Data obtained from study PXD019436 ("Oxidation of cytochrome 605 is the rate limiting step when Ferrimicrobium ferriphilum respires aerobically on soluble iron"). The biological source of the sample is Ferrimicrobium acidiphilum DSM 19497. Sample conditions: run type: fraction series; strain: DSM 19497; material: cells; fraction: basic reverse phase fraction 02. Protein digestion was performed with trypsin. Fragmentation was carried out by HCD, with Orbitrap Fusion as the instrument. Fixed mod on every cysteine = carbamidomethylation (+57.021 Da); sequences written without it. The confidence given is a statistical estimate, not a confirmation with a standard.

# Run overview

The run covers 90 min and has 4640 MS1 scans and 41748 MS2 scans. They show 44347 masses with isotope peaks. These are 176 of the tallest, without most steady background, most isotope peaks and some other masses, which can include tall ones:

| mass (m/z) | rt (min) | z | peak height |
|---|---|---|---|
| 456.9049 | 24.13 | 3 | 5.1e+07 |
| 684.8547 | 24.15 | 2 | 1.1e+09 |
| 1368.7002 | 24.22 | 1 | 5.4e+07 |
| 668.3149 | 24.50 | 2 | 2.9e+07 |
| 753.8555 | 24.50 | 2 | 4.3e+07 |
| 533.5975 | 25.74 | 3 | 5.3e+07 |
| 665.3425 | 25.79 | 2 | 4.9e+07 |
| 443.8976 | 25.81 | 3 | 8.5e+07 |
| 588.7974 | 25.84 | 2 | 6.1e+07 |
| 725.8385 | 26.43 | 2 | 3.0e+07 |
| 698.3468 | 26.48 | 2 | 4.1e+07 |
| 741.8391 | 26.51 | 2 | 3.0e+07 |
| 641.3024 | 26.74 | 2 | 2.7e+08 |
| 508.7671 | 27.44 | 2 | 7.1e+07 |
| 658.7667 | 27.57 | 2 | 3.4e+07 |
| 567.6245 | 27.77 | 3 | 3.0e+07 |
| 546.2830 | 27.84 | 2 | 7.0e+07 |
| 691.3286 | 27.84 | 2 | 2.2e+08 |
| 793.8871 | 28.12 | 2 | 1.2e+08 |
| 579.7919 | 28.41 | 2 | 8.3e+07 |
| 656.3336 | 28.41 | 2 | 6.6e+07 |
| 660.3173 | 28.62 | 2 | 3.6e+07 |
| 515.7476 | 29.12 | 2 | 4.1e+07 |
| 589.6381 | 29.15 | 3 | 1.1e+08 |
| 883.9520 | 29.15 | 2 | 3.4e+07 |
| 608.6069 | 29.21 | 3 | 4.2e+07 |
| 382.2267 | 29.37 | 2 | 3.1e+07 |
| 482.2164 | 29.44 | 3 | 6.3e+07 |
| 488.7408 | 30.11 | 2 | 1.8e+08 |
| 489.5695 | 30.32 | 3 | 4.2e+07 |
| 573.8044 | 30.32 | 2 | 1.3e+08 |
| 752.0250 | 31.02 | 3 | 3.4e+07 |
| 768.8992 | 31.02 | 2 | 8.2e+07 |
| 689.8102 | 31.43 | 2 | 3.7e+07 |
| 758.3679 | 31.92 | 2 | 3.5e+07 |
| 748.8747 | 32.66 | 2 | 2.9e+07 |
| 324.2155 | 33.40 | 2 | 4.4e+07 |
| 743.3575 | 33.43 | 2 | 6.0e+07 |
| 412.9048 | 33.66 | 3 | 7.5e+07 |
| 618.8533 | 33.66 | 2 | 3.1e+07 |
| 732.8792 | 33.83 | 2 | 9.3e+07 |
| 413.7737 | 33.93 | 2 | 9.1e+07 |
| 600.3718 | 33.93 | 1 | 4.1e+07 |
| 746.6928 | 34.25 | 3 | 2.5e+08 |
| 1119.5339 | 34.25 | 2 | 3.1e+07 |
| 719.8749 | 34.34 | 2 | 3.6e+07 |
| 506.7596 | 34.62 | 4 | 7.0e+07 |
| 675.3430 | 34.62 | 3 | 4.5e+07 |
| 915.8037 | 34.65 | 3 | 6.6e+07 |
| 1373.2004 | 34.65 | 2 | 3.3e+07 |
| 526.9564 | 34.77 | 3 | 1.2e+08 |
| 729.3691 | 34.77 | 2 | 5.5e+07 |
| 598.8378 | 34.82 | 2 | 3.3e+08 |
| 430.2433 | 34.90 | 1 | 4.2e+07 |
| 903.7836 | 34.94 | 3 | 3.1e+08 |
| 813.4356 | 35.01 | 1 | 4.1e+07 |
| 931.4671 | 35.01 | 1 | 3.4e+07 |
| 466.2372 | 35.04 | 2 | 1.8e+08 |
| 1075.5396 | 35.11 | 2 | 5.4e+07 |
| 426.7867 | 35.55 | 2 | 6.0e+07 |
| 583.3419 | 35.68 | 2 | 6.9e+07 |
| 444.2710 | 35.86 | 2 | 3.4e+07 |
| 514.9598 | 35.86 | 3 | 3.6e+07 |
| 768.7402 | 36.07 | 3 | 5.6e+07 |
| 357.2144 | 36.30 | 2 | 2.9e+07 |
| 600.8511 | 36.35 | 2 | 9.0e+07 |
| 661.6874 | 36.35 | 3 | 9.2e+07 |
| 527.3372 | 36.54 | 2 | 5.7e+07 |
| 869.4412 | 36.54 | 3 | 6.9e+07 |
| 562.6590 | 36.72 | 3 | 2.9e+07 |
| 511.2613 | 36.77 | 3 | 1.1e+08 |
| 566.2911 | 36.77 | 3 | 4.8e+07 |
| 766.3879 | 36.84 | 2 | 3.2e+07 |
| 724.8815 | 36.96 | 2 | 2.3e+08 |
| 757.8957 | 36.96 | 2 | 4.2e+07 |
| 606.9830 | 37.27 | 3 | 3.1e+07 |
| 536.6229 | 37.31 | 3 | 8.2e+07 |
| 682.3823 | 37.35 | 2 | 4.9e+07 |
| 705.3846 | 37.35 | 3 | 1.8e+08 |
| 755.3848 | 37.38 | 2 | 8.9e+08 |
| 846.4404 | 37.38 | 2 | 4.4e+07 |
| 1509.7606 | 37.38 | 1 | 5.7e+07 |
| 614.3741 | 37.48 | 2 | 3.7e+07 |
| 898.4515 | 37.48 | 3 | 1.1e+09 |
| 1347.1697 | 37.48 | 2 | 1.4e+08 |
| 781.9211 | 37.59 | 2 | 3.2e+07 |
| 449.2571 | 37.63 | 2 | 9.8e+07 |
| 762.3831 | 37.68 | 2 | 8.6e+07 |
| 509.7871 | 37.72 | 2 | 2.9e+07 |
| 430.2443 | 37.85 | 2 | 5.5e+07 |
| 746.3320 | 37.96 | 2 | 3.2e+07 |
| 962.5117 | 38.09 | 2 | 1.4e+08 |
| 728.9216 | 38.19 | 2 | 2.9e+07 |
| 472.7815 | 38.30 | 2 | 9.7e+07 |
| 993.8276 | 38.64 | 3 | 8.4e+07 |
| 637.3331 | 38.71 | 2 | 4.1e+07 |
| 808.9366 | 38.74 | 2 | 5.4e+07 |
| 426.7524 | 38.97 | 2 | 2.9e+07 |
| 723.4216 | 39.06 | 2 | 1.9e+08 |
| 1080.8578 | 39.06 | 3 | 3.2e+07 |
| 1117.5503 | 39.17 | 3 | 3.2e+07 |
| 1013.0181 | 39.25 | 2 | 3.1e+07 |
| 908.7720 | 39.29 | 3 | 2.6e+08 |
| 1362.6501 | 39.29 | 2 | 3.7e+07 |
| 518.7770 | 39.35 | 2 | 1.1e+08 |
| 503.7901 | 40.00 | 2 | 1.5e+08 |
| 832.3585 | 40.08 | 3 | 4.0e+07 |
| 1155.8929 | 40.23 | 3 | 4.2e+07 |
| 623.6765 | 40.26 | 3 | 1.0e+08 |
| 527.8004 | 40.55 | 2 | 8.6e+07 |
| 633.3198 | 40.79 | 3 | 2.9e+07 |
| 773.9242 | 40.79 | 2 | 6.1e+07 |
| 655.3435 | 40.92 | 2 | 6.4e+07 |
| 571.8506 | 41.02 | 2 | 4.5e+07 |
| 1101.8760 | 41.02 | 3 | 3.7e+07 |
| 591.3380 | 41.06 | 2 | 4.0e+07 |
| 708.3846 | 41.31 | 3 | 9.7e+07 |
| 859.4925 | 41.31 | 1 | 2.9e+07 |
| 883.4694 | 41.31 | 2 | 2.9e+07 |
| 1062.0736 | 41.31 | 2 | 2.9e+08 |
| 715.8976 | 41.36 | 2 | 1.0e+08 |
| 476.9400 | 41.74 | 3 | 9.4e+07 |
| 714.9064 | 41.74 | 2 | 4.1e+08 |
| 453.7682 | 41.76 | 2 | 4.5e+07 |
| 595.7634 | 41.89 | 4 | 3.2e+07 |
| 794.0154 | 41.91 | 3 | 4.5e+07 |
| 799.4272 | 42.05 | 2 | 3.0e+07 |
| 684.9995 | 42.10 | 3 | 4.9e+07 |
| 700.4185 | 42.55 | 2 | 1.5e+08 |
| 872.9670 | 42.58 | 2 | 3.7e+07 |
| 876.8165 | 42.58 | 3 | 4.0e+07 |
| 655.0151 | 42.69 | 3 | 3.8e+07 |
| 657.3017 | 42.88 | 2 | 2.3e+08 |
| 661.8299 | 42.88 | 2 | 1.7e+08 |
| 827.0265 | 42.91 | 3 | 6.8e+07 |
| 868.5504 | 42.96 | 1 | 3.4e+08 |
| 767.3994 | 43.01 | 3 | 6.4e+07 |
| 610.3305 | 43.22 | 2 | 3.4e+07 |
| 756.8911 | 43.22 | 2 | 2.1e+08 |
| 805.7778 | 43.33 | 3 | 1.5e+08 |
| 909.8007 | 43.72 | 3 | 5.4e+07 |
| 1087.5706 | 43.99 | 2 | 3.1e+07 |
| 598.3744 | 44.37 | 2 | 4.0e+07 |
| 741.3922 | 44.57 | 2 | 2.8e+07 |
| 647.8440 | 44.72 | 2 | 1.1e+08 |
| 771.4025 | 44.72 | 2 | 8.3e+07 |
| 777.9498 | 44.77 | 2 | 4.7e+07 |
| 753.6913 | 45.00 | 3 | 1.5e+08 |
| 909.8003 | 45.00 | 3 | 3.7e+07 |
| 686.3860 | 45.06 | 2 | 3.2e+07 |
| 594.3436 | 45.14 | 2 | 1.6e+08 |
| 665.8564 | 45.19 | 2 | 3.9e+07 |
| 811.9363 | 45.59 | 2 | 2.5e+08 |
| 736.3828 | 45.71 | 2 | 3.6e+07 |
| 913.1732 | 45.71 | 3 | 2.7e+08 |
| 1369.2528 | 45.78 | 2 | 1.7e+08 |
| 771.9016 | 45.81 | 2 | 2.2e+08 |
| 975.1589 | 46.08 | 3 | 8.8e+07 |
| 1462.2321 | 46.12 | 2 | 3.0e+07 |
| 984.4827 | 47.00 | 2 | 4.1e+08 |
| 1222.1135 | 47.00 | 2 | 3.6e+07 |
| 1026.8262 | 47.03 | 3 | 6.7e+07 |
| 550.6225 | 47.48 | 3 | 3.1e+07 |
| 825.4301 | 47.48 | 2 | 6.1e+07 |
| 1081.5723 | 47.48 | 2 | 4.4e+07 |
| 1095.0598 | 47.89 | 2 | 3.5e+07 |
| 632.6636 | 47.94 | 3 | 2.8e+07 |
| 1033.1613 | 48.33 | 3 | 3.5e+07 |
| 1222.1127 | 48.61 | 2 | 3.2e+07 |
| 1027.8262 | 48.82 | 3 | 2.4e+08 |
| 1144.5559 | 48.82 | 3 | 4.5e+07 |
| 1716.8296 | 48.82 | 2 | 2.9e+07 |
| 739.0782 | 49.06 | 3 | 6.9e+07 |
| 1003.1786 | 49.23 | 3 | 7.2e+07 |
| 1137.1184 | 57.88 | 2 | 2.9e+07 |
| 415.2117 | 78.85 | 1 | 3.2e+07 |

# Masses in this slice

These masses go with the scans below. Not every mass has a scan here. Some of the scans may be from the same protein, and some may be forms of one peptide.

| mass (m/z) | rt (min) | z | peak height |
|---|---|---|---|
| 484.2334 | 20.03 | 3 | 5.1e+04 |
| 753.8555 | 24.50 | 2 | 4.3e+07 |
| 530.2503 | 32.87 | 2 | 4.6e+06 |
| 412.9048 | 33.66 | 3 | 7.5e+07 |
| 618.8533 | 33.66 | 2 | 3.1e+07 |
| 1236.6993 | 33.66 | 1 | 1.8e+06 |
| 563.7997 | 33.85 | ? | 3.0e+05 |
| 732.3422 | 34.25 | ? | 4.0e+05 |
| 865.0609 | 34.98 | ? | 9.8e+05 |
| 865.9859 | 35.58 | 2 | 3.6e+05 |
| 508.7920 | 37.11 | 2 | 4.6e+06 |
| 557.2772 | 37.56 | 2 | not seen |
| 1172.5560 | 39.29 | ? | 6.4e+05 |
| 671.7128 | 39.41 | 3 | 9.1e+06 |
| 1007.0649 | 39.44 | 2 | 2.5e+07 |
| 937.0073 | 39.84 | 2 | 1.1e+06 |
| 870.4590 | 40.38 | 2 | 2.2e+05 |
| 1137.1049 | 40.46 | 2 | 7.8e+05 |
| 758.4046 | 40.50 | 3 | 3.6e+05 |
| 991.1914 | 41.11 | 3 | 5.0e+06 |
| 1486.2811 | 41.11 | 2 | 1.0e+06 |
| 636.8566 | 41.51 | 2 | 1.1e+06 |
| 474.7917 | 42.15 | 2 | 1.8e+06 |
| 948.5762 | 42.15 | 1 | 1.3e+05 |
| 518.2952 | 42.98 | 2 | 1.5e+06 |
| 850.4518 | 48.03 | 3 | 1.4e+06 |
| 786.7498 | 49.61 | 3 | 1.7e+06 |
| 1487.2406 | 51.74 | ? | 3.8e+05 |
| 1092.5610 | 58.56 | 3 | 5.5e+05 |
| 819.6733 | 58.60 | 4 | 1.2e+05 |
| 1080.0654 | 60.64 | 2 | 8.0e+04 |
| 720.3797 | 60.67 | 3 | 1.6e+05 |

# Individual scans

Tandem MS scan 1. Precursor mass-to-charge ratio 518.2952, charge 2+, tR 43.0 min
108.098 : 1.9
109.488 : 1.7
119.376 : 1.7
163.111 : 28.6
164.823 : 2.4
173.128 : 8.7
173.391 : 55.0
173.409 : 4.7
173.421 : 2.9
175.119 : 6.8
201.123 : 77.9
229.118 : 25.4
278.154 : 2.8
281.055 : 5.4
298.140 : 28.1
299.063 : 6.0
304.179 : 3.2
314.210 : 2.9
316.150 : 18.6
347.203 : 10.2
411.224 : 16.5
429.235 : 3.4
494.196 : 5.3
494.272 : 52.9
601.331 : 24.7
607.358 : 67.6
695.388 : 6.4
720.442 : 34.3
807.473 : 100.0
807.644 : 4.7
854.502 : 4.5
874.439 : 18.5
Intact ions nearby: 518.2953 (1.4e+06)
What each peak is: 175.12 [y1] | 347.20 [y3] | 494.27 [y4] | 607.36 [y5] | 304.18 [y5^2] | 720.44 [y6] | 807.47 [y7] | 229.12 [b2] | 316.15 [b3] | 429.24 [b4] | 298.14 [b3-H2O] | 411.22 [b4-H2O] | 201.12 [a2] | 314.21 [internal-LSL]
Candidate: DLSLIFTAR
Posterior probability: 99%

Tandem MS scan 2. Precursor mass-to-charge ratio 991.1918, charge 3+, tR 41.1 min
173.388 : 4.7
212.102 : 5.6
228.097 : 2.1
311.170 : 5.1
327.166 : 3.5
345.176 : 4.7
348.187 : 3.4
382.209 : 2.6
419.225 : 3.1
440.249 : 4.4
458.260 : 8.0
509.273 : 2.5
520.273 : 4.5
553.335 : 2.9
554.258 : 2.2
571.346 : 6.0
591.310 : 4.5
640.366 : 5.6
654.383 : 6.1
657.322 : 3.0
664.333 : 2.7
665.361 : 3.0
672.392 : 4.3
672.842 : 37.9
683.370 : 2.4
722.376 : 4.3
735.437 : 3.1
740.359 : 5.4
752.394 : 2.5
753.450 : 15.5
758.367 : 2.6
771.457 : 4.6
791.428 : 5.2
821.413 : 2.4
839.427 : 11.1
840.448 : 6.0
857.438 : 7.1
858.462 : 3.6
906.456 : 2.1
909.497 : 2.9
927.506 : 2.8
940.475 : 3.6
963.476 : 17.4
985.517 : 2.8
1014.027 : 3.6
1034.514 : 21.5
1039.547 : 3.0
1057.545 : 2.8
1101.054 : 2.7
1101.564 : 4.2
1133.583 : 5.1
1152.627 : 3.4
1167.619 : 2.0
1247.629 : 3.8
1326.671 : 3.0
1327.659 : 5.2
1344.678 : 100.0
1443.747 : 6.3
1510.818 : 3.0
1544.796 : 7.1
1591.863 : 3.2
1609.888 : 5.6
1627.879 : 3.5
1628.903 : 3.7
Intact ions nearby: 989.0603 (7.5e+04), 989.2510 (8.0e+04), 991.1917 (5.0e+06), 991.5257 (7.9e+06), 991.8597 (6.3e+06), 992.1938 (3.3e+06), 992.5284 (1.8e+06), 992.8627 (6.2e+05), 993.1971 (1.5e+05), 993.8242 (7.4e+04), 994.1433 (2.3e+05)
What each peak is: 348.19 [y3] | 419.23 [y4] | 520.27 [y5] | 591.31 [y6] | 791.43 [y8] | 906.46 [y9] | 963.48 [y10] | 1034.51 [y11] | 1133.58 [y12] | 1247.63 [y13] | 1344.68 [y14] | 672.84 [y14^2] | 1443.75 [y15] | 722.38 [y15^2] | 1544.80 [y16] | 985.52 [y20^2] | 1014.03 [y21^2] | 1057.55 [y22^2] | 1101.05 [y23^2] | 909.50 [y28^3] | 345.18 [b4] | 458.26 [b5] | 571.35 [b6] | 672.39 [b7] | 771.46 [b8] | 1627.88 [b17] | 1326.67 [y14-H2O] | 1327.66 [y14-NH3] | 664.33 [y14-NH3^2] | 228.10 [b3-H2O] | 327.17 [b4-H2O] | 440.25 [b5-H2O] | 553.34 [b6-H2O] | 654.38 [b7-H2O] | 753.45 [b8-H2O] | 927.51 [b10-H2O] | 1510.82 [b16-H2O] | 1609.89 [b17-H2O] | 212.10 [internal-PN] | 311.17 [internal-VPN] | 382.21 [internal-PNVA] | 554.26 [internal-PNVAGD] | 1101.56 [y23^2 iso1]
Candidate: GSTVILTVSSGPSQLTVPNVAGDSLATASNK
Posterior probability: 99%

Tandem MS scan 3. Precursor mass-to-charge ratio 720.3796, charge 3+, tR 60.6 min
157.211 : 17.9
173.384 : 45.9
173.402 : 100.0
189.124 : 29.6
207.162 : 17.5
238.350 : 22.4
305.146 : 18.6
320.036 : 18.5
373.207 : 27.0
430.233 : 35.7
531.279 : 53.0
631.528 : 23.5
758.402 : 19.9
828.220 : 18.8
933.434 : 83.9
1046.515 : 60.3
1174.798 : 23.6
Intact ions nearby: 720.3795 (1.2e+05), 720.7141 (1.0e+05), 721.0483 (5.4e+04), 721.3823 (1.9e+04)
What each peak is: 189.12 [y2] | 373.21 [y4] | 430.23 [y5] | 531.28 [y6] | 933.43 [b9] | 1046.52 [b10]
Candidate: IAAQEAGYELLNELLTGPSGL
Posterior probability: 90%

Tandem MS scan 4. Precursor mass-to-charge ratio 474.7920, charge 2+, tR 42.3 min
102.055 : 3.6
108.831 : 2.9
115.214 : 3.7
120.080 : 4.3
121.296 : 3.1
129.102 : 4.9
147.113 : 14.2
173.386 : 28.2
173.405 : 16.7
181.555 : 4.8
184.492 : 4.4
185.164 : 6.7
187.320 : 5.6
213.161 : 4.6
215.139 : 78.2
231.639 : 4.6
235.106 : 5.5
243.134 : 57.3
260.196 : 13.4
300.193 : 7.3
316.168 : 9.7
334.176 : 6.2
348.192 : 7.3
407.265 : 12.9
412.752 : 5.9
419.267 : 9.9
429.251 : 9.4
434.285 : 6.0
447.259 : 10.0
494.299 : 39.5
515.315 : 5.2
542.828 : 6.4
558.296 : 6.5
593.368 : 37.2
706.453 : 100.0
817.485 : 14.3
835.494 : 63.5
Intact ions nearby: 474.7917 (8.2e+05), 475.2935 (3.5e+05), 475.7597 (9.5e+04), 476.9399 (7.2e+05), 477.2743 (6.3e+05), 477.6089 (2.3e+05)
What each peak is: 147.11 [y1] | 260.20 [y2] | 407.27 [y3] | 494.30 [y4] | 593.37 [y5] | 706.45 [y6] | 835.49 [y7] | 243.13 [b2] | 129.10 [y1-H2O] | 817.49 [y7-H2O] | 215.14 [a2] | 185.16 [internal-IV-CO] | 213.16 [internal-IV] | 235.11 [internal-SF] | 300.19 [internal-IVS] | 316.17 [internal-VSF-H2O] | 334.18 [internal-VSF] | 348.19 [internal-SFL] | 447.26 [internal-IVSF] | 102.06 [Imm-E] | 120.08 [Imm-F]
Candidate: IEIVSFLK
Posterior probability: 99%

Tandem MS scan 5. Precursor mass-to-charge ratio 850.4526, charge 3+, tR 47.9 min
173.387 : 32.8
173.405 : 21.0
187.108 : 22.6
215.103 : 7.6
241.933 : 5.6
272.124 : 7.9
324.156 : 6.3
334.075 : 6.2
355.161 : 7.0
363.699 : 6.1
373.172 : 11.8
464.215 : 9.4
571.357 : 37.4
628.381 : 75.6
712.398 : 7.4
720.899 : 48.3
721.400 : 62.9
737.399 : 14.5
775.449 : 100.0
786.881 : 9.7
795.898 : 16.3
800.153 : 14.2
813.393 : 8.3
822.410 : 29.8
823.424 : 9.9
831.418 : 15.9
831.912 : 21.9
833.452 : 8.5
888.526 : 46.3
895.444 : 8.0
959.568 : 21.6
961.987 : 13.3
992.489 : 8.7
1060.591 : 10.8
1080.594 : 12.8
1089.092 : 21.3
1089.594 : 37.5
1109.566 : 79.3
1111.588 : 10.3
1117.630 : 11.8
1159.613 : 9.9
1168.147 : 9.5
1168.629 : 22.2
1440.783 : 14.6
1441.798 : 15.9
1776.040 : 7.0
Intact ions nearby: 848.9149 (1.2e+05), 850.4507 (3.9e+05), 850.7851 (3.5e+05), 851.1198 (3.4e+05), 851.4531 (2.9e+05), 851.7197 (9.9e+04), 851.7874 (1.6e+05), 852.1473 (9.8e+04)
What each peak is: 571.36 [y5] | 628.38 [y6] | 775.45 [y7] | 888.53 [y8] | 959.57 [y9] | 1117.63 [y11] | 1440.78 [y14] | 720.90 [y14^2] | 1089.09 [y20^2] | 215.10 [b2] | 272.12 [b3] | 373.17 [b4] | 833.45 [b8] | 1109.57 [b10] | 795.90 [b15^2] | 831.42 [b16^2] | 1080.59 [y20-NH3^2] | 1159.61 [y22-NH3^2] | 355.16 [b4-H2O] | 786.88 [b15-H2O^2] | 822.41 [b16-H2O^2] | 187.11 [a2] | 324.16 [internal-EPP] | 737.40 [internal-PILHFE] | 721.40 [y14^2 iso1] | 1089.59 [y20^2 iso1] | 1441.80 [y14 iso1]
Candidate: DVGTPILHFEPPEGTALFGPVISR
Posterior probability: 90%

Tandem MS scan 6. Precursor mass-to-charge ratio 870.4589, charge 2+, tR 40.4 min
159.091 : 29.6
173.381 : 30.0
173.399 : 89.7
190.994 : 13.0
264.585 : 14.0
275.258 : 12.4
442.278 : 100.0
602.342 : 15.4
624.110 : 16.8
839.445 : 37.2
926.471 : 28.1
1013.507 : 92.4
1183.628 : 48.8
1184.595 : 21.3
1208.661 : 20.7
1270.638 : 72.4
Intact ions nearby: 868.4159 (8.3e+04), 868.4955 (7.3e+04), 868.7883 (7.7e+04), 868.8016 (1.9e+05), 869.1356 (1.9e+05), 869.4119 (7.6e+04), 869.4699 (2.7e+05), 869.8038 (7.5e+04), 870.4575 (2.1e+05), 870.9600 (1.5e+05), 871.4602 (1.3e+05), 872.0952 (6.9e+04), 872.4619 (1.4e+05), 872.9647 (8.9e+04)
What each peak is: 442.28 [y4] | 839.45 [y8] | 926.47 [y9] | 1013.51 [y10] | 1270.64 [y13] | 1183.63 [b12] | 159.09 [Imm-W]
Candidate: VAWLSGISSPNADPGLR
Posterior probability: 90%

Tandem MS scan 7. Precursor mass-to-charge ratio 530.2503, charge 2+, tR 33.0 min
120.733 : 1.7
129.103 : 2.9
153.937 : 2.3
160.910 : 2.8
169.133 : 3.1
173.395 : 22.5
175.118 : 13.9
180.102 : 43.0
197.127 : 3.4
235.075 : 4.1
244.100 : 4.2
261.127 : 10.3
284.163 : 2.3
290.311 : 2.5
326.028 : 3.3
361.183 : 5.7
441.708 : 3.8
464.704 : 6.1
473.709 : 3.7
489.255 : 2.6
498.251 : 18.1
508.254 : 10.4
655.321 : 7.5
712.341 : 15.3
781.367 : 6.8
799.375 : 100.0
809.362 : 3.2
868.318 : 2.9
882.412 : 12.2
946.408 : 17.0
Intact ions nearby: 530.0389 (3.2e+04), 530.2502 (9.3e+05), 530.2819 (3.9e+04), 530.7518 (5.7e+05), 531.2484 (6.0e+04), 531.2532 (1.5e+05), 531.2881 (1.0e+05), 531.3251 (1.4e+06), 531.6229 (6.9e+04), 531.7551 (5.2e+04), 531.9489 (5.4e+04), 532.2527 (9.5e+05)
What each peak is: 175.12 [y1] | 361.18 [y3] | 508.25 [y4] | 655.32 [y5] | 712.34 [y6] | 799.38 [y7] | 946.41 [y8] | 473.71 [y8^2] | 261.13 [b2] | 781.37 [y7-H2O] | 882.41 [y8-CH4SO] | 441.71 [y8-CH4SO^2] | 464.70 [y8-H2O^2] | 197.13 [b2-CH4SO] | 284.16 [b3-CH4SO] | 498.25 [parent-CH4SO^2] | 235.08 [internal-M(ox)S]
Candidate: IM(ox)SGFFADR
Posterior probability: 99%

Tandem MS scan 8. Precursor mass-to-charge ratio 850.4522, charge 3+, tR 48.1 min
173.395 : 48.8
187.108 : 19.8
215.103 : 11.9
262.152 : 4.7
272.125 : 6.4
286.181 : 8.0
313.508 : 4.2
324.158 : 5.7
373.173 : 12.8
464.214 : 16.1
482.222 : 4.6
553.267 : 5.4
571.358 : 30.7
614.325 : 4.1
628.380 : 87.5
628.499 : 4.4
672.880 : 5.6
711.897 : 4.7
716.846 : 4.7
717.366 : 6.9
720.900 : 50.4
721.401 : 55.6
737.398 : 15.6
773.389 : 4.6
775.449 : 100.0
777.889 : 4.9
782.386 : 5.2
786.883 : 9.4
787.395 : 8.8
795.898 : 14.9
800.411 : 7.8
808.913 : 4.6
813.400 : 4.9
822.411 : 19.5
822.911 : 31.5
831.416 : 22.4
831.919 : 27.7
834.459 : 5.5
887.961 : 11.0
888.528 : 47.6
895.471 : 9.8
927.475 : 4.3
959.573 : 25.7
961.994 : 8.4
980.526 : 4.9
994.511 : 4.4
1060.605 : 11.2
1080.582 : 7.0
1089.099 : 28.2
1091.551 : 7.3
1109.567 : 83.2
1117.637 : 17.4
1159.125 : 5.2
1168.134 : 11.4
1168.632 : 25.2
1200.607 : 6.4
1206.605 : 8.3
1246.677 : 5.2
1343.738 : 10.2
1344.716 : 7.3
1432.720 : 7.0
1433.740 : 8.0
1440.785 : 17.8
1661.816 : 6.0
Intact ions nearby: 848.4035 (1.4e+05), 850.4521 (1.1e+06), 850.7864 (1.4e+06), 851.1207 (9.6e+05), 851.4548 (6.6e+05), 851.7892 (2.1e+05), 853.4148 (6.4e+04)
Same precursor as scan 5 and at about the same time. Shared peaks include scan 5's y6, y7, y8, y9, y11, y14, y14^2 and y20^2.
What each peak is: 262.15 [y2] | 571.36 [y5] | 286.18 [y5^2] | 628.38 [y6] | 775.45 [y7] | 888.53 [y8] | 959.57 [y9] | 1060.61 [y10] | 1117.64 [y11] | 1246.68 [y12] | 1343.74 [y13] | 1440.79 [y14] | 720.90 [y14^2] | 927.48 [y17^2] | 1089.10 [y20^2] | 1168.13 [y22^2] | 215.10 [b2] | 272.13 [b3] | 373.17 [b4] | 980.53 [b9] | 1109.57 [b10] | 1206.61 [b11] | 1432.72 [b13] | 795.90 [b15^2] | 1661.82 [b16] | 831.42 [b16^2] | 887.96 [b17^2] | 711.90 [y14-H2O^2] | 1080.58 [y20-NH3^2] | 1159.13 [y22-H2O^2] | 1091.55 [b10-H2O] | 786.88 [b15-H2O^2] | 822.41 [b16-H2O^2] | 187.11 [a2] | 324.16 [internal-EPP] | 482.22 [internal-PPEGT] | 553.27 [internal-PPEGTA] | 737.40 [internal-PILHFE] | 721.40 [y14^2 iso1] | 822.91 [b16-H2O^2 iso1] | 831.92 [b16^2 iso1] | 1168.63 [y22^2 iso1]
Candidate: DVGTPILHFEPPEGTALFGPVISR
Posterior probability: 99%

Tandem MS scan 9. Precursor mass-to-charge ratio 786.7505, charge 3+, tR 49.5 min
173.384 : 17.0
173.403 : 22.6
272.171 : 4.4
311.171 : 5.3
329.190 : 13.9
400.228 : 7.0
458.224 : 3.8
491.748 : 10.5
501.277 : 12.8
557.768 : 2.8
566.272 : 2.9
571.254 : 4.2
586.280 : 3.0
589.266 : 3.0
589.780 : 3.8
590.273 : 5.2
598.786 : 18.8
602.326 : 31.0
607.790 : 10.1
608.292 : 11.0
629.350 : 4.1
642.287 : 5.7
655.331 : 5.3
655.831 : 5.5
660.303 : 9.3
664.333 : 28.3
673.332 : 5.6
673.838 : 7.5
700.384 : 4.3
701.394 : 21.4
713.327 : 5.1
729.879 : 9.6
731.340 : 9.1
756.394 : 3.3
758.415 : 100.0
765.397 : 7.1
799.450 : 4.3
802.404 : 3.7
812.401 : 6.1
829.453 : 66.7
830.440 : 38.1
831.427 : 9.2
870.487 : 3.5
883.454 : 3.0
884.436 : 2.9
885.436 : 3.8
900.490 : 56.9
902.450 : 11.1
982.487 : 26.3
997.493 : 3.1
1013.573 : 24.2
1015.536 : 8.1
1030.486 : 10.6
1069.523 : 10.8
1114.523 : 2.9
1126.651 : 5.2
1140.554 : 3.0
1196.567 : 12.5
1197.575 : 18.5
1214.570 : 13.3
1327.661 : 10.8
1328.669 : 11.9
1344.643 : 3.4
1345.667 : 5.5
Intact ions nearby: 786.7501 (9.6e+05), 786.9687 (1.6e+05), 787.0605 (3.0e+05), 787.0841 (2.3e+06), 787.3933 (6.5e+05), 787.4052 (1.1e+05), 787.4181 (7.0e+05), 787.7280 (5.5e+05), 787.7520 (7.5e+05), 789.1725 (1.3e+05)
What each peak is: 272.17 [y2] | 329.19 [y3] | 400.23 [y4] | 501.28 [y5] | 602.33 [y6] | 701.39 [y7] | 758.42 [y8] | 829.45 [y9] | 900.49 [y10] | 1013.57 [y11] | 1126.65 [y12] | 1015.54 [y21^2] | 458.22 [b5] | 589.27 [b6] | 660.30 [b7] | 731.34 [b8] | 1030.49 [b11] | 1345.67 [b14] | 311.17 [b4-H2O] | 571.25 [b6-H2O] | 642.29 [b7-H2O] | 713.33 [b8-H2O] | 812.40 [b9-H2O] | 1214.57 [b13-H2O] | 1327.66 [b14-H2O] | 1328.67 [b14-H2O iso1]
Candidate: AGTVEMAAVAETTLLAAGVTTAGPR
Posterior probability: 99%

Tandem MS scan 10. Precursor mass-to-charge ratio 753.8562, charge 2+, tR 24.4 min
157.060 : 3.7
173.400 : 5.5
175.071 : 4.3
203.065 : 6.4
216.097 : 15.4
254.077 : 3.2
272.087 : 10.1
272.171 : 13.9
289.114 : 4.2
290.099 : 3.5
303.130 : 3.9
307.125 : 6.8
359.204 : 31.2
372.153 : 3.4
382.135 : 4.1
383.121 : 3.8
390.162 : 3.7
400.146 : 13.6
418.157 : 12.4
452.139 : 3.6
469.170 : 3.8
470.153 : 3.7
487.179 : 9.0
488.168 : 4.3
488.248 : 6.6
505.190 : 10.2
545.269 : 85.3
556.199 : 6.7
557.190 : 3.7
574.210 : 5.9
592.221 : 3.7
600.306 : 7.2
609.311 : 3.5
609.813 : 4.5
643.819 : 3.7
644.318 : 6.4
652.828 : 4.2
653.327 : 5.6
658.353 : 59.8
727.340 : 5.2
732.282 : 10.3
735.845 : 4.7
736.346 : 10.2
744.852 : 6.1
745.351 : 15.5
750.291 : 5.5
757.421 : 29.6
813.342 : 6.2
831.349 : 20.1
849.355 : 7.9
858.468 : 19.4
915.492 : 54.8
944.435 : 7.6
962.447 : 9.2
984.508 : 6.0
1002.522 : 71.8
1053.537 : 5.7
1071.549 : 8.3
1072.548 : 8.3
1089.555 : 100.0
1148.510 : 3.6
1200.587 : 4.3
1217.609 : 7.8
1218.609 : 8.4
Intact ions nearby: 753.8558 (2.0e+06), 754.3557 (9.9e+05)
What each peak is: 272.17 [y2] | 359.20 [y3] | 488.25 [y4] | 545.27 [y5] | 658.35 [y6] | 757.42 [y7] | 858.47 [y8] | 915.49 [y9] | 1002.52 [y10] | 1089.56 [y11] | 1217.61 [y12] | 609.31 [y12^2] | 652.83 [y13^2] | 203.07 [b2] | 290.10 [b3] | 418.16 [b4] | 505.19 [b5] | 592.22 [b6] | 750.29 [b8] | 849.36 [b9] | 962.45 [b10] | 1148.51 [b12] | 984.51 [y10-H2O] | 1071.55 [y11-H2O] | 1200.59 [y12-NH3] | 600.31 [y12-H2O^2] | 643.82 [y13-H2O^2] | 644.32 [y13-NH3^2] | 272.09 [b3-H2O] | 400.15 [b4-H2O] | 487.18 [b5-H2O] | 488.17 [b5-NH3] | 574.21 [b6-H2O] | 732.28 [b8-H2O] | 831.35 [b9-H2O] | 944.44 [b10-H2O] | 175.07 [a2] | 390.16 [a4] | 744.85 [parent-H2O^2] | 216.10 [internal-SQ] | 303.13 [internal-SSQ] | 609.81 [y12^2 iso1] | 653.33 [y13^2 iso1] | 1072.55 [y11-H2O iso1] | 1218.61 [y12 iso1]
Candidate: N(deam)SSQSSGTVIGESPR
Posterior probability: 99%

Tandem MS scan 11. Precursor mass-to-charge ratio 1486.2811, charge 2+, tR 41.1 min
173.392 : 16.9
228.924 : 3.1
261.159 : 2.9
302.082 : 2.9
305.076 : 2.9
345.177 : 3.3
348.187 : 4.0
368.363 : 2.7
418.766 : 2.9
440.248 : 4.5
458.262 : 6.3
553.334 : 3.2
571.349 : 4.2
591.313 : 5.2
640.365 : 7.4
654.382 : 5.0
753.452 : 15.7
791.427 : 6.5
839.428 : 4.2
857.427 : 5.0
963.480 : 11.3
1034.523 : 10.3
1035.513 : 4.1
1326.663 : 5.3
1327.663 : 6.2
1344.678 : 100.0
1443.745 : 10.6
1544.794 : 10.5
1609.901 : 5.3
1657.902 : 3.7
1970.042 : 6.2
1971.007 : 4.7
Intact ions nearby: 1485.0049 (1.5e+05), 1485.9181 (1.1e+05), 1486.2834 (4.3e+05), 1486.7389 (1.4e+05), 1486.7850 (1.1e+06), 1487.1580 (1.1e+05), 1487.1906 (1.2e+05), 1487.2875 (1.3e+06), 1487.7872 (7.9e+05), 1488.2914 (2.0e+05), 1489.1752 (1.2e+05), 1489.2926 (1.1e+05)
Same neutral mass as scan 2, at another charge and at about the same time. Recurring here: that scan's y3, y6, y8, y10, y11, y14, y15 and y16.
What each peak is: 261.16 [y2] | 348.19 [y3] | 591.31 [y6] | 791.43 [y8] | 963.48 [y10] | 1034.52 [y11] | 1344.68 [y14] | 1443.75 [y15] | 1544.79 [y16] | 1657.90 [y17] | 1970.04 [y20] | 345.18 [b4] | 458.26 [b5] | 571.35 [b6] | 1326.66 [y14-H2O] | 1327.66 [y14-NH3] | 440.25 [b5-H2O] | 553.33 [b6-H2O] | 654.38 [b7-H2O] | 753.45 [b8-H2O] | 1609.90 [b17-H2O]
Candidate: GSTVILTVSSGPSQLTVPNVAGDSLATASNK
Posterior probability: 90%

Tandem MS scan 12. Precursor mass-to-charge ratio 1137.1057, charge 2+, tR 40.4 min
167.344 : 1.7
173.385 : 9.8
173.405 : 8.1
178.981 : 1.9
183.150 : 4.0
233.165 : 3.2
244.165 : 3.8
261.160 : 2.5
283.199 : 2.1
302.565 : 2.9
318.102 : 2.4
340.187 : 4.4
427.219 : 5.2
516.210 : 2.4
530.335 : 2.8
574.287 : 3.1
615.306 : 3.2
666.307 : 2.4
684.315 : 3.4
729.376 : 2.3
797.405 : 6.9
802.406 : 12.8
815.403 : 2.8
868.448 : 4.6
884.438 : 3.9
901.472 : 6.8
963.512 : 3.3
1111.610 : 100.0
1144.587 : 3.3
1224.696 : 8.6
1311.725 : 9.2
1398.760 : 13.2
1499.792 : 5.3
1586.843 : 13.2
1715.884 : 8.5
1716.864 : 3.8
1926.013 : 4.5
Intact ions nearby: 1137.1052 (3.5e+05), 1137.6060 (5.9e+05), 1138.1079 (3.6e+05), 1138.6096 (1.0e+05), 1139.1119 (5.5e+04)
What each peak is: 244.17 [y2] | 802.41 [y8] | 901.47 [y9] | 1111.61 [y11] | 1224.70 [y12] | 1311.73 [y13] | 1398.76 [y14] | 1499.79 [y15] | 1586.84 [y16] | 1715.88 [y17] | 1926.01 [y19] | 963.51 [y19^2] | 261.16 [b2] | 884.44 [y9-NH3] | 1144.59 [b11-H2O] | 233.17 [a2] | 340.19 [internal-PIE] | 427.22 [internal-SPIE]
Candidate: FISPIESTSSIPIVGANSTQPK
Posterior probability: 99%

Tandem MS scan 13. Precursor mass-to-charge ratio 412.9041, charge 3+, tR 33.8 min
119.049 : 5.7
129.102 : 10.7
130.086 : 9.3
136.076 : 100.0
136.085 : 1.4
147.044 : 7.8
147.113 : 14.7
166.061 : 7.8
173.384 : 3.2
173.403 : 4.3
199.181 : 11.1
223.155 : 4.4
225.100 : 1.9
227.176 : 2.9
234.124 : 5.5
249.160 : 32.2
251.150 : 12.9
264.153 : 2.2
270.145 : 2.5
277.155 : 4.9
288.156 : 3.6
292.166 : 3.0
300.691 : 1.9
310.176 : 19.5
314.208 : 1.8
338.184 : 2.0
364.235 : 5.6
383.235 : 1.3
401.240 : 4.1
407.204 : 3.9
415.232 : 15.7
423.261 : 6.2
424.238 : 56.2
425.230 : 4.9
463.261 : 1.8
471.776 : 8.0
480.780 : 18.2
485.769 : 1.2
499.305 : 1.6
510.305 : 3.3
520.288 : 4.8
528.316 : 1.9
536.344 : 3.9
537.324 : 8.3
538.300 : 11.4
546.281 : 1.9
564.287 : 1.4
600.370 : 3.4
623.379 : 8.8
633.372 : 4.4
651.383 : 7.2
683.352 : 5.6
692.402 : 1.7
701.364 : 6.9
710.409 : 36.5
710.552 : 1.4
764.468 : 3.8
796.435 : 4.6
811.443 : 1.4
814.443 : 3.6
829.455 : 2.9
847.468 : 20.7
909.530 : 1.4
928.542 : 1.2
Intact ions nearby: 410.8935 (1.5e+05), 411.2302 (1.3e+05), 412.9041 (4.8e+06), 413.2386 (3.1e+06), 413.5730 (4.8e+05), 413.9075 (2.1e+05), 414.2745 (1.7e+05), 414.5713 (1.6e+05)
What each peak is: 147.11 [y1] | 310.18 [y2] | 423.26 [y3] | 536.34 [y4] | 623.38 [y5] | 710.41 [y6] | 847.47 [y7] | 424.24 [y7^2] | 480.78 [y8^2] | 537.32 [y9^2] | 277.16 [b2] | 264.15 [b4^2] | 701.36 [b6] | 814.44 [b7] | 129.10 [y1-H2O] | 130.09 [y1-NH3] | 292.17 [y2-H2O] | 692.40 [y6-H2O] | 829.46 [y7-H2O] | 415.23 [y7-H2O^2] | 471.78 [y8-H2O^2] | 528.32 [y9-H2O^2] | 683.35 [b6-H2O] | 796.44 [b7-H2O] | 249.16 [a2] | 199.18 [internal-II-CO] | 223.16 [internal-IH-CO] | 225.10 [internal-HS] | 227.18 [internal-II] | 251.15 [internal-IH] | 270.15 [internal-SSL-H2O] | 288.16 [internal-SSL] | 314.21 [internal-SLL] | 338.18 [internal-IHS] | 364.24 [internal-IIH] | 401.24 [internal-SSLL] | 136.08 [Imm-Y]
Candidate: YIIHSSLLYK
Posterior probability: 99%

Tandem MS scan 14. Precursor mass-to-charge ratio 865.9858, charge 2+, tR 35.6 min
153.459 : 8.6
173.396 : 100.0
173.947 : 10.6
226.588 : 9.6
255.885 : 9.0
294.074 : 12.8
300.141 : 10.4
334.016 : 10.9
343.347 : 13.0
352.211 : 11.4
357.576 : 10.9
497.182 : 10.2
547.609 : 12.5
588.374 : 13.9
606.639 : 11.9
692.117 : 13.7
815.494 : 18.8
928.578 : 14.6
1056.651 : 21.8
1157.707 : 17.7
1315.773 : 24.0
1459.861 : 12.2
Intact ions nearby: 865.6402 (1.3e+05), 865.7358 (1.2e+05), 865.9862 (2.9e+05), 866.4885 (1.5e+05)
What each peak is: 588.37 [y5] | 815.49 [y7] | 928.58 [y8] | 1056.65 [y9] | 1157.71 [y10] | 1315.77 [y12]
Candidate: IASGSGTTQLQVNTLLK
Posterior probability: 90%

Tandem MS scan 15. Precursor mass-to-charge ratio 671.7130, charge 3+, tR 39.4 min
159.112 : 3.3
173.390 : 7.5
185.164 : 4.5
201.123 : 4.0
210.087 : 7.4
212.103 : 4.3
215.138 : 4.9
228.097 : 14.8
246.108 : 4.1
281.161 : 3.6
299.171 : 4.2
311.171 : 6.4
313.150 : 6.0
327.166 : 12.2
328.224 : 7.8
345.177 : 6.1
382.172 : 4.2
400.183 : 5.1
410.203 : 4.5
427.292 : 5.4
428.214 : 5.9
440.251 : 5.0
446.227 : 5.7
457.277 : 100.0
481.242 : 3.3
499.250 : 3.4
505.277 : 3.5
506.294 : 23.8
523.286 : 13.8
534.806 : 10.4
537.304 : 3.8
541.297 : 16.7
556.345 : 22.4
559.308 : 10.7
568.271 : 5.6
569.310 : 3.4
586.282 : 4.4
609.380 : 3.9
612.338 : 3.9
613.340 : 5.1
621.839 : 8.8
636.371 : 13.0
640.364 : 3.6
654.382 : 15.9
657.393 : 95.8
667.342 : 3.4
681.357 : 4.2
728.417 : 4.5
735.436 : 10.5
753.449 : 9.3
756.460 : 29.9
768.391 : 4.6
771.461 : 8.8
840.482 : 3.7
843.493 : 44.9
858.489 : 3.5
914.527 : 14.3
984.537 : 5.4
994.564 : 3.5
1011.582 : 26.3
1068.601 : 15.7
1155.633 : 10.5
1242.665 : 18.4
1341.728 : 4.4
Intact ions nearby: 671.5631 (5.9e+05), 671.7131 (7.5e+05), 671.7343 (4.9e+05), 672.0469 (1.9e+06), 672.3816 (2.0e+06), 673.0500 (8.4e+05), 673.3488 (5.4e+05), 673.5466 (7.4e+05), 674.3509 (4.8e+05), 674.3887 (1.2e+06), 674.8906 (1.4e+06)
What each peak is: 457.28 [y4] | 556.35 [y5] | 657.39 [y6] | 756.46 [y7] | 843.49 [y8] | 914.53 [y9] | 1011.58 [y10] | 506.29 [y10^2] | 1068.60 [y11] | 534.81 [y11^2] | 1155.63 [y12] | 1242.67 [y13] | 621.84 [y13^2] | 1341.73 [y14] | 246.11 [b3] | 345.18 [b4] | 446.23 [b5] | 559.31 [b6] | 771.46 [b8] | 858.49 [b9] | 440.25 [y4-NH3] | 640.36 [y6-NH3] | 994.56 [y10-NH3] | 228.10 [b3-H2O] | 327.17 [b4-H2O] | 428.21 [b5-H2O] | 541.30 [b6-H2O] | 654.38 [b7-H2O] | 753.45 [b8-H2O] | 840.48 [b9-H2O] | 984.54 [b11-H2O] | 201.12 [internal-TV] | 212.10 [internal-PN] | 215.14 [internal-TL] | 311.17 [internal-VPN] | 313.15 [internal-SGPA] | 328.22 [internal-TLL] | 427.29 [internal-VTLL]
Candidate: GSTVTLLVSSGPASVTVPNVK
Posterior probability: 99%

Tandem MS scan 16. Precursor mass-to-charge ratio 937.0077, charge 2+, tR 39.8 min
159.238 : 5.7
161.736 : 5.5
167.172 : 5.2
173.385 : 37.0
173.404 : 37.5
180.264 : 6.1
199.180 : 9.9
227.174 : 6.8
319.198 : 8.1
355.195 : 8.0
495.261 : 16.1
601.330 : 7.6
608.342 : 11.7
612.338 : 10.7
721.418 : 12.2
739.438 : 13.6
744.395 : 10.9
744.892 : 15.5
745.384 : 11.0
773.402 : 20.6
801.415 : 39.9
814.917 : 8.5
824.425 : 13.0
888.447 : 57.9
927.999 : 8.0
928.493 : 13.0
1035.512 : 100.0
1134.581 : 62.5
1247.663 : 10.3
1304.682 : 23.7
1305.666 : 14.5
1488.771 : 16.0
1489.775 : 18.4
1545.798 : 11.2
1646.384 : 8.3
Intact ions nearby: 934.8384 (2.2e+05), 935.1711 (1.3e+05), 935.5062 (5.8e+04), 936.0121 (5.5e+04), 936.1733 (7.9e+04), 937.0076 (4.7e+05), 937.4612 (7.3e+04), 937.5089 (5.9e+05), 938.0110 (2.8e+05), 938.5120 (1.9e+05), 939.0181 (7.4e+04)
What each peak is: 319.20 [y3] | 744.40 [y8] | 801.42 [y9] | 888.45 [y10] | 1035.51 [y11] | 1134.58 [y12] | 1247.66 [y13] | 1304.68 [y14] | 1488.77 [y16] | 744.89 [y16^2] | 1545.80 [y17] | 773.40 [y17^2] | 227.17 [b2] | 739.44 [b8] | 814.92 [y18-H2O^2] | 608.34 [b7-H2O] | 721.42 [b8-H2O] | 199.18 [a2] | 928.00 [parent-H2O^2] | 928.49 [parent-NH3^2] | 1489.78 [y16 iso1]
Candidate: LLTGPSGLVFSGPDAAATAK
Posterior probability: 99%

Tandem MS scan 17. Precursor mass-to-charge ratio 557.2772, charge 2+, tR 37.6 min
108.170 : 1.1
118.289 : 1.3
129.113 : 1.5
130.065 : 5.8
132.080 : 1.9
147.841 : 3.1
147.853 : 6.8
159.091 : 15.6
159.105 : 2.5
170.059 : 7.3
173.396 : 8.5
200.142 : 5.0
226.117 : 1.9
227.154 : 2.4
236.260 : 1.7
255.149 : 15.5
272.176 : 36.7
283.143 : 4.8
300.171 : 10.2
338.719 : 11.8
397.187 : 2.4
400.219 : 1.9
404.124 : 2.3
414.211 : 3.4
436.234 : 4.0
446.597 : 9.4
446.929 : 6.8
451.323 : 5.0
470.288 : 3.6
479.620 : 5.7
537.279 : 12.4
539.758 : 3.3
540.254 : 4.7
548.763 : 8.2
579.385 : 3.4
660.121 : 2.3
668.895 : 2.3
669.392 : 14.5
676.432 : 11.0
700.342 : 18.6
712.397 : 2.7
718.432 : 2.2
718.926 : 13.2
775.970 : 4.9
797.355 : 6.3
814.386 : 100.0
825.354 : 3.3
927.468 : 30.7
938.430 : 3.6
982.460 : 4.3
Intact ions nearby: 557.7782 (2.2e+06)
What each peak is: 436.23 [y3] | 537.28 [y4] | 700.34 [y5] | 814.39 [y6] | 927.47 [y7] | 300.17 [b2] | 414.21 [b3] | 797.36 [y6-NH3] | 397.19 [b3-NH3] | 272.18 [a2] | 548.76 [parent-NH3^2] | 129.11 [Imm-R] | 159.09 [Imm-W]
Candidate: WLNYTNFR
Posterior probability: 99%

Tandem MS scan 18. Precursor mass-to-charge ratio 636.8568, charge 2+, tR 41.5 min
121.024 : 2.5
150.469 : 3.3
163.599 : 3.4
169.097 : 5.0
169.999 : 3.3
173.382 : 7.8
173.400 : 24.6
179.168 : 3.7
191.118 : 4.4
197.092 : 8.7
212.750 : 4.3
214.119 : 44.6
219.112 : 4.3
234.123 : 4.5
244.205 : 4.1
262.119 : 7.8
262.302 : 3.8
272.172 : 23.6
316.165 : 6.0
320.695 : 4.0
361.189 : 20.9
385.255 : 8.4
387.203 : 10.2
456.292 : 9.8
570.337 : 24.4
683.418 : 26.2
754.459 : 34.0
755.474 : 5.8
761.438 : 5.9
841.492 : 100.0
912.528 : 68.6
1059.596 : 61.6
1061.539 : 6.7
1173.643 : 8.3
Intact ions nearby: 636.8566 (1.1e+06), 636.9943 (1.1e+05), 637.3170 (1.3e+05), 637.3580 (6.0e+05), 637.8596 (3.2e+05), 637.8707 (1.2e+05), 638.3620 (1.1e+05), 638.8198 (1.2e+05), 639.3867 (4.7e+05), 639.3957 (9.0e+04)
What each peak is: 272.17 [y2] | 385.26 [y3] | 456.29 [y4] | 570.34 [y5] | 683.42 [y6] | 754.46 [y7] | 841.49 [y8] | 912.53 [y9] | 1059.60 [y10] | 1173.64 [y11] | 214.12 [b2] | 361.19 [b3] | 197.09 [b2-NH3] | 191.12 [internal-FA-CO] | 219.11 [internal-FA] | 234.12 [internal-NF-CO] | 262.12 [internal-NF]
Candidate: VNFASALNALPR
Posterior probability: 99%

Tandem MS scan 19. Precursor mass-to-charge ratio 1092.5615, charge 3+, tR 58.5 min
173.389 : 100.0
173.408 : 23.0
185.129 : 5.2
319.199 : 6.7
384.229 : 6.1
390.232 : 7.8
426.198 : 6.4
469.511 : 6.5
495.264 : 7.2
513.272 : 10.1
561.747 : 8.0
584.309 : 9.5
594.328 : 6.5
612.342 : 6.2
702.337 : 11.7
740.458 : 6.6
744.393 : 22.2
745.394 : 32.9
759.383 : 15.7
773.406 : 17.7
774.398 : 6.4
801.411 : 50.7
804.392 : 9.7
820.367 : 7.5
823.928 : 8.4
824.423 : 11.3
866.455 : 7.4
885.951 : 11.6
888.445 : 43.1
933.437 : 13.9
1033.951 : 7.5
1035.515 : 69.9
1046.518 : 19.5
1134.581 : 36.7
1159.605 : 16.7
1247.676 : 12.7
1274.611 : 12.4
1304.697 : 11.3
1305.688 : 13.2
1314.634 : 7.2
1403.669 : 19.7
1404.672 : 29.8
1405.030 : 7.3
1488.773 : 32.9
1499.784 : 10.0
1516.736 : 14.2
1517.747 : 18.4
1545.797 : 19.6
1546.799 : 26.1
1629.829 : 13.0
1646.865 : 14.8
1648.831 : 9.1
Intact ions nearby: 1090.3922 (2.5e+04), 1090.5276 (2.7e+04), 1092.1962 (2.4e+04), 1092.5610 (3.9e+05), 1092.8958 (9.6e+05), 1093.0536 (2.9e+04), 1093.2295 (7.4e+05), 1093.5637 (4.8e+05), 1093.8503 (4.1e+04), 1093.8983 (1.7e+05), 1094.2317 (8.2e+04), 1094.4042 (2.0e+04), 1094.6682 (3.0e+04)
Compared with scan 16, the neutral mass is about 1402.66 Da heavier. Recurring here: that scan's y10, y11, y12, y13, y14, y16, y17 and y17^2. Moved by the same mass: that scan's b2 to 1629.83 (b15 here).
What each peak is: 319.20 [y3] | 390.23 [y4] | 744.39 [y8] | 801.41 [y9] | 888.45 [y10] | 1035.52 [y11] | 1134.58 [y12] | 1247.68 [y13] | 1304.70 [y14] | 1488.77 [y16] | 1545.80 [y17] | 773.41 [y17^2] | 1646.87 [y18] | 823.93 [y18^2] | 185.13 [b2] | 384.23 [b4] | 513.27 [b5] | 584.31 [b6] | 804.39 [b8] | 933.44 [b9] | 1046.52 [b10] | 1159.61 [b11] | 1274.61 [b12] | 1403.67 [b13] | 1516.74 [b14] | 1629.83 [b15] | 495.26 [b5-H2O] | 426.20 [internal-PDAAA] | 824.42 [y18^2 iso1] | 1404.67 [b13 iso1] | 1517.75 [b14 iso1] | 1546.80 [y17 iso1]
Candidate: IAAQEAGYELLN(deam)ELLTGPSGLVFSGPDAAATAK
Posterior probability: 95%

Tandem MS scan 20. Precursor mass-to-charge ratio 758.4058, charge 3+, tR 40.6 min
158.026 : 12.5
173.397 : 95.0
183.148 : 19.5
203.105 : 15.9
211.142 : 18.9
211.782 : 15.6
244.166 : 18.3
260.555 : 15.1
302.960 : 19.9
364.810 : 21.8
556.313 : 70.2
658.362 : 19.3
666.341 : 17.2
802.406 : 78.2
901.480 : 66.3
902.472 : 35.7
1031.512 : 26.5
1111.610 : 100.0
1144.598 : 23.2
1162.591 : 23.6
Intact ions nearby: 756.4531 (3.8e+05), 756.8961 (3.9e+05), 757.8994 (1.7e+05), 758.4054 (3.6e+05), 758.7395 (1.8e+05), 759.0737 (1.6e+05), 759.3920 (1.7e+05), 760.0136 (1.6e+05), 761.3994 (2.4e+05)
The same neutral mass as scan 12, in a different charge state and at about the same time. Shared peaks include scan 12's y2, y8, y9 and y11.
What each peak is: 244.17 [y2] | 802.41 [y8] | 901.48 [y9] | 1111.61 [y11] | 556.31 [y11^2] | 1162.59 [b11] | 1031.51 [b10-H2O] | 1144.60 [b11-H2O] | 183.15 [internal-PI-CO] | 211.14 [internal-PI]
Candidate: FISPIESTSSIPIVGANSTQPK
Posterior probability: 60%

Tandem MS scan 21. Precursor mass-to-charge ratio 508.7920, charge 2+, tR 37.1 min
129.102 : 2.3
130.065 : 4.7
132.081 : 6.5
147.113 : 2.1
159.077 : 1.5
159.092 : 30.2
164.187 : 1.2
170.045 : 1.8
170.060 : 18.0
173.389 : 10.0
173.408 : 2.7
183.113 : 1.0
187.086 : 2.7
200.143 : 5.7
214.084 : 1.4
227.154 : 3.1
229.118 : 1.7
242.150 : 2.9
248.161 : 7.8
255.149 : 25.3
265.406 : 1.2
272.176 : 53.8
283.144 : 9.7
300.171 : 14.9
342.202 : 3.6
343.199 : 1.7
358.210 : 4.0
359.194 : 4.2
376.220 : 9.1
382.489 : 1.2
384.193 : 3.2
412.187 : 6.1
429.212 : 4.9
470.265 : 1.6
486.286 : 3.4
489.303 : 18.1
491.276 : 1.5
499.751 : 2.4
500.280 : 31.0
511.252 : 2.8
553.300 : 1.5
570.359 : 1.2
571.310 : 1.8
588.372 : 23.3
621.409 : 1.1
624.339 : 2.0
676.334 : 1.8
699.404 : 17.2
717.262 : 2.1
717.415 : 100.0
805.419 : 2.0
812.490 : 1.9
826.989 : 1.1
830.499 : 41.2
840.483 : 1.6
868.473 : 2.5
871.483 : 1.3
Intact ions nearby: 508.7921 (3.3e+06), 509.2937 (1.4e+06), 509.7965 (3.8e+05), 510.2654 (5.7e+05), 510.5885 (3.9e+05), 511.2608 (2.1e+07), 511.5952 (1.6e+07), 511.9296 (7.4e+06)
What each peak is: 147.11 [y1] | 248.16 [y2] | 376.22 [y3] | 489.30 [y4] | 588.37 [y5] | 717.42 [y6] | 830.50 [y7] | 300.17 [b2] | 429.21 [b3] | 129.10 [y1-H2O] | 358.21 [y3-H2O] | 359.19 [y3-NH3] | 570.36 [y5-H2O] | 699.40 [y6-H2O] | 812.49 [y7-H2O] | 272.18 [a2] | 500.28 [parent-NH3^2] | 229.12 [internal-EV] | 242.15 [internal-LQ] | 342.20 [internal-LEV] | 343.20 [internal-LQT] | 159.09 [Imm-W]
Candidate: WLEVLQTK
Posterior probability: 99%

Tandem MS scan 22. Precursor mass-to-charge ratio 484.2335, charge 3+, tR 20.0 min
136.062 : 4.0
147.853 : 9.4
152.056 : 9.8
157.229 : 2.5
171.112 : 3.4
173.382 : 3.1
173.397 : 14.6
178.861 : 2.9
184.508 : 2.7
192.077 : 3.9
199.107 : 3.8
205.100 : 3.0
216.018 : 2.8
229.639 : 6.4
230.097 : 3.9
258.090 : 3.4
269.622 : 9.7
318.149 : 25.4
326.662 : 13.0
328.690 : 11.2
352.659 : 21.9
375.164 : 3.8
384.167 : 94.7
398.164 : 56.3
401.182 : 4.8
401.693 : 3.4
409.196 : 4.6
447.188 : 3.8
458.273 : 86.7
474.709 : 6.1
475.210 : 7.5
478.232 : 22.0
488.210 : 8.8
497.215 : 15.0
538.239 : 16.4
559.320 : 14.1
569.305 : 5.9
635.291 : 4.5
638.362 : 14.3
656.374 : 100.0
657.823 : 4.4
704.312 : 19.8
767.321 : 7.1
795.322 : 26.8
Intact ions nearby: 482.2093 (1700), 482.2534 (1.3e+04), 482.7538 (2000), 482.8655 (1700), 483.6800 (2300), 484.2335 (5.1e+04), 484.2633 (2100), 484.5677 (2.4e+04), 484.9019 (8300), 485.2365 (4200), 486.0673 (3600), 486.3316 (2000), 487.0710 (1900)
What each peak is: 458.27 [y4] | 229.64 [y4^2] | 559.32 [y5] | 656.37 [y6] | 328.69 [y6^2] | 409.20 [b3] | 205.10 [b3^2] | 538.24 [b4] | 269.62 [b4^2] | 635.29 [b5] | 318.15 [b5^2] | 795.32 [b6] | 398.16 [b6^2] | 497.22 [b8^2] | 638.36 [y6-H2O] | 488.21 [b8-H2O^2] | 478.23 [parent-H2O^3] | 171.11 [internal-PT-CO] | 199.11 [internal-PT] | 230.10 [internal-PC-CO] | 258.09 [internal-PC]
Candidate: HRDEPCPTPSVR
Posterior probability: 99%

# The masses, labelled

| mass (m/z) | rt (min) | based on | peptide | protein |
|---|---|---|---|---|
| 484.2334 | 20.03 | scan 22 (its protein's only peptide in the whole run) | HRDEPCPTPSVR | Phage tail protein (A0A0D8FVA9) (rests on one peptide) |
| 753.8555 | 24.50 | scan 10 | N(deam)SSQSSGTVIGESPR | pknB1 |
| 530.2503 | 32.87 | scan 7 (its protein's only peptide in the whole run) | IM(ox)SGFFADR | Major facilitator superfamily protein (A0A0D8FUX4) (rests on one peptide) |
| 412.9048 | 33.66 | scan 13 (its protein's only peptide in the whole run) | YIIHSSLLYK | yidC (rests on one peptide) |
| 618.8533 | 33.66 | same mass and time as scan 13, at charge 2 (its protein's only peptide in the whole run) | YIIHSSLLYK | yidC (rests on one peptide) |
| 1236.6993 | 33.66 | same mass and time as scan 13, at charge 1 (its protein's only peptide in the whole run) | YIIHSSLLYK | yidC (rests on one peptide) |
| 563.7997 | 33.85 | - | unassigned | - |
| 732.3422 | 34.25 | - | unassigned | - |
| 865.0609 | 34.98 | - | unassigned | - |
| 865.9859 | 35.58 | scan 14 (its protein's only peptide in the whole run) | IASGSGTTQLQVNTLLK | ffh (rests on one peptide) |
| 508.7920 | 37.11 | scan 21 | WLEVLQTK | Major facilitator superfamily protein (A0A0D8FU74) |
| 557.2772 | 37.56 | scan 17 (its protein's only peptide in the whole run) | WLNYTNFR | yhaH (rests on one peptide) |
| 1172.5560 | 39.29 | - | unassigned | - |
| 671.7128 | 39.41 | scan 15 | GSTVTLLVSSGPASVTVPNVK | pknB1 |
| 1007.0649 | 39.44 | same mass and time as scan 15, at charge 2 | GSTVTLLVSSGPASVTVPNVK | pknB1 |
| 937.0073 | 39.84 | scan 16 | LLTGPSGLVFSGPDAAATAK | rplJ |
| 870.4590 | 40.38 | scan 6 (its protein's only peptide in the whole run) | VAWLSGISSPNADPGLR | Calcineurin-like phosphoesterase (A0A0D8FSK5) (rests on one peptide) |
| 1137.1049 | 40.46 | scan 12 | FISPIESTSSIPIVGANSTQPK | pknB1 |
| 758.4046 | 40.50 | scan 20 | FISPIESTSSIPIVGANSTQPK (uncertain) | pknB1, if the peptide is right |
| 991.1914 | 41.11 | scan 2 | GSTVILTVSSGPSQLTVPNVAGDSLATASNK | pknB1 |
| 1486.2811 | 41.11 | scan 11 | GSTVILTVSSGPSQLTVPNVAGDSLATASNK | pknB1 |
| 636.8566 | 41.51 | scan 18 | VNFASALNALPR | rplJ |
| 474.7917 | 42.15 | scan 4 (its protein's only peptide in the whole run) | IEIVSFLK | lexA (rests on one peptide) |
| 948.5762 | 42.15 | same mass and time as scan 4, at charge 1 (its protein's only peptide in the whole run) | IEIVSFLK | lexA (rests on one peptide) |
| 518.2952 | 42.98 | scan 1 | DLSLIFTAR | Major facilitator superfamily protein (A0A0D8FU74) |
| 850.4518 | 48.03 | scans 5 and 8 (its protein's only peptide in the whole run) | DVGTPILHFEPPEGTALFGPVISR | DSBA-like thioredoxin domain protein (A0A0D8FYF6) (rests on one peptide) |
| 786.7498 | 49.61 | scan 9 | AGTVEMAAVAETTLLAAGVTTAGPR | pknB1 |
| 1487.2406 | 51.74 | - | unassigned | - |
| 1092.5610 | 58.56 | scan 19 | IAAQEAGYELLN(deam)ELLTGPSGLVFSGPDAAATAK | rplJ |
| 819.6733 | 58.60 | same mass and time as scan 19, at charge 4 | IAAQEAGYELLN(deam)ELLTGPSGLVFSGPDAAATAK | rplJ |
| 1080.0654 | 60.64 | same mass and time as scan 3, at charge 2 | IAAQEAGYELLNELLTGPSGL | rplJ |
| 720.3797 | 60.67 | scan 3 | IAAQEAGYELLNELLTGPSGL | rplJ |

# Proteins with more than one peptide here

- Scans 1 and 21: 2 peptides of Major facilitator superfamily protein (FEAC_14680, A0A0D8FU74). These scans cover residues 10-26 of its 442 residues.
- Scans 2, 9, 10, 11, 12 and 15: 5 peptides of non-specific serine/threonine protein kinase (pknB1, A0A0D8FTE6). These scans cover residues 282-306, 309-330, 403-417, 425-445 and 491-521 of its 660 residues. Scan 20 may belong here too.
- Scans 3, 16, 18 and 19: 4 peptides of Large ribosomal subunit protein uL10 (rplJ, A0A0D8FWM3). These scans cover residues 63-95 and 149-160 of its 176 residues.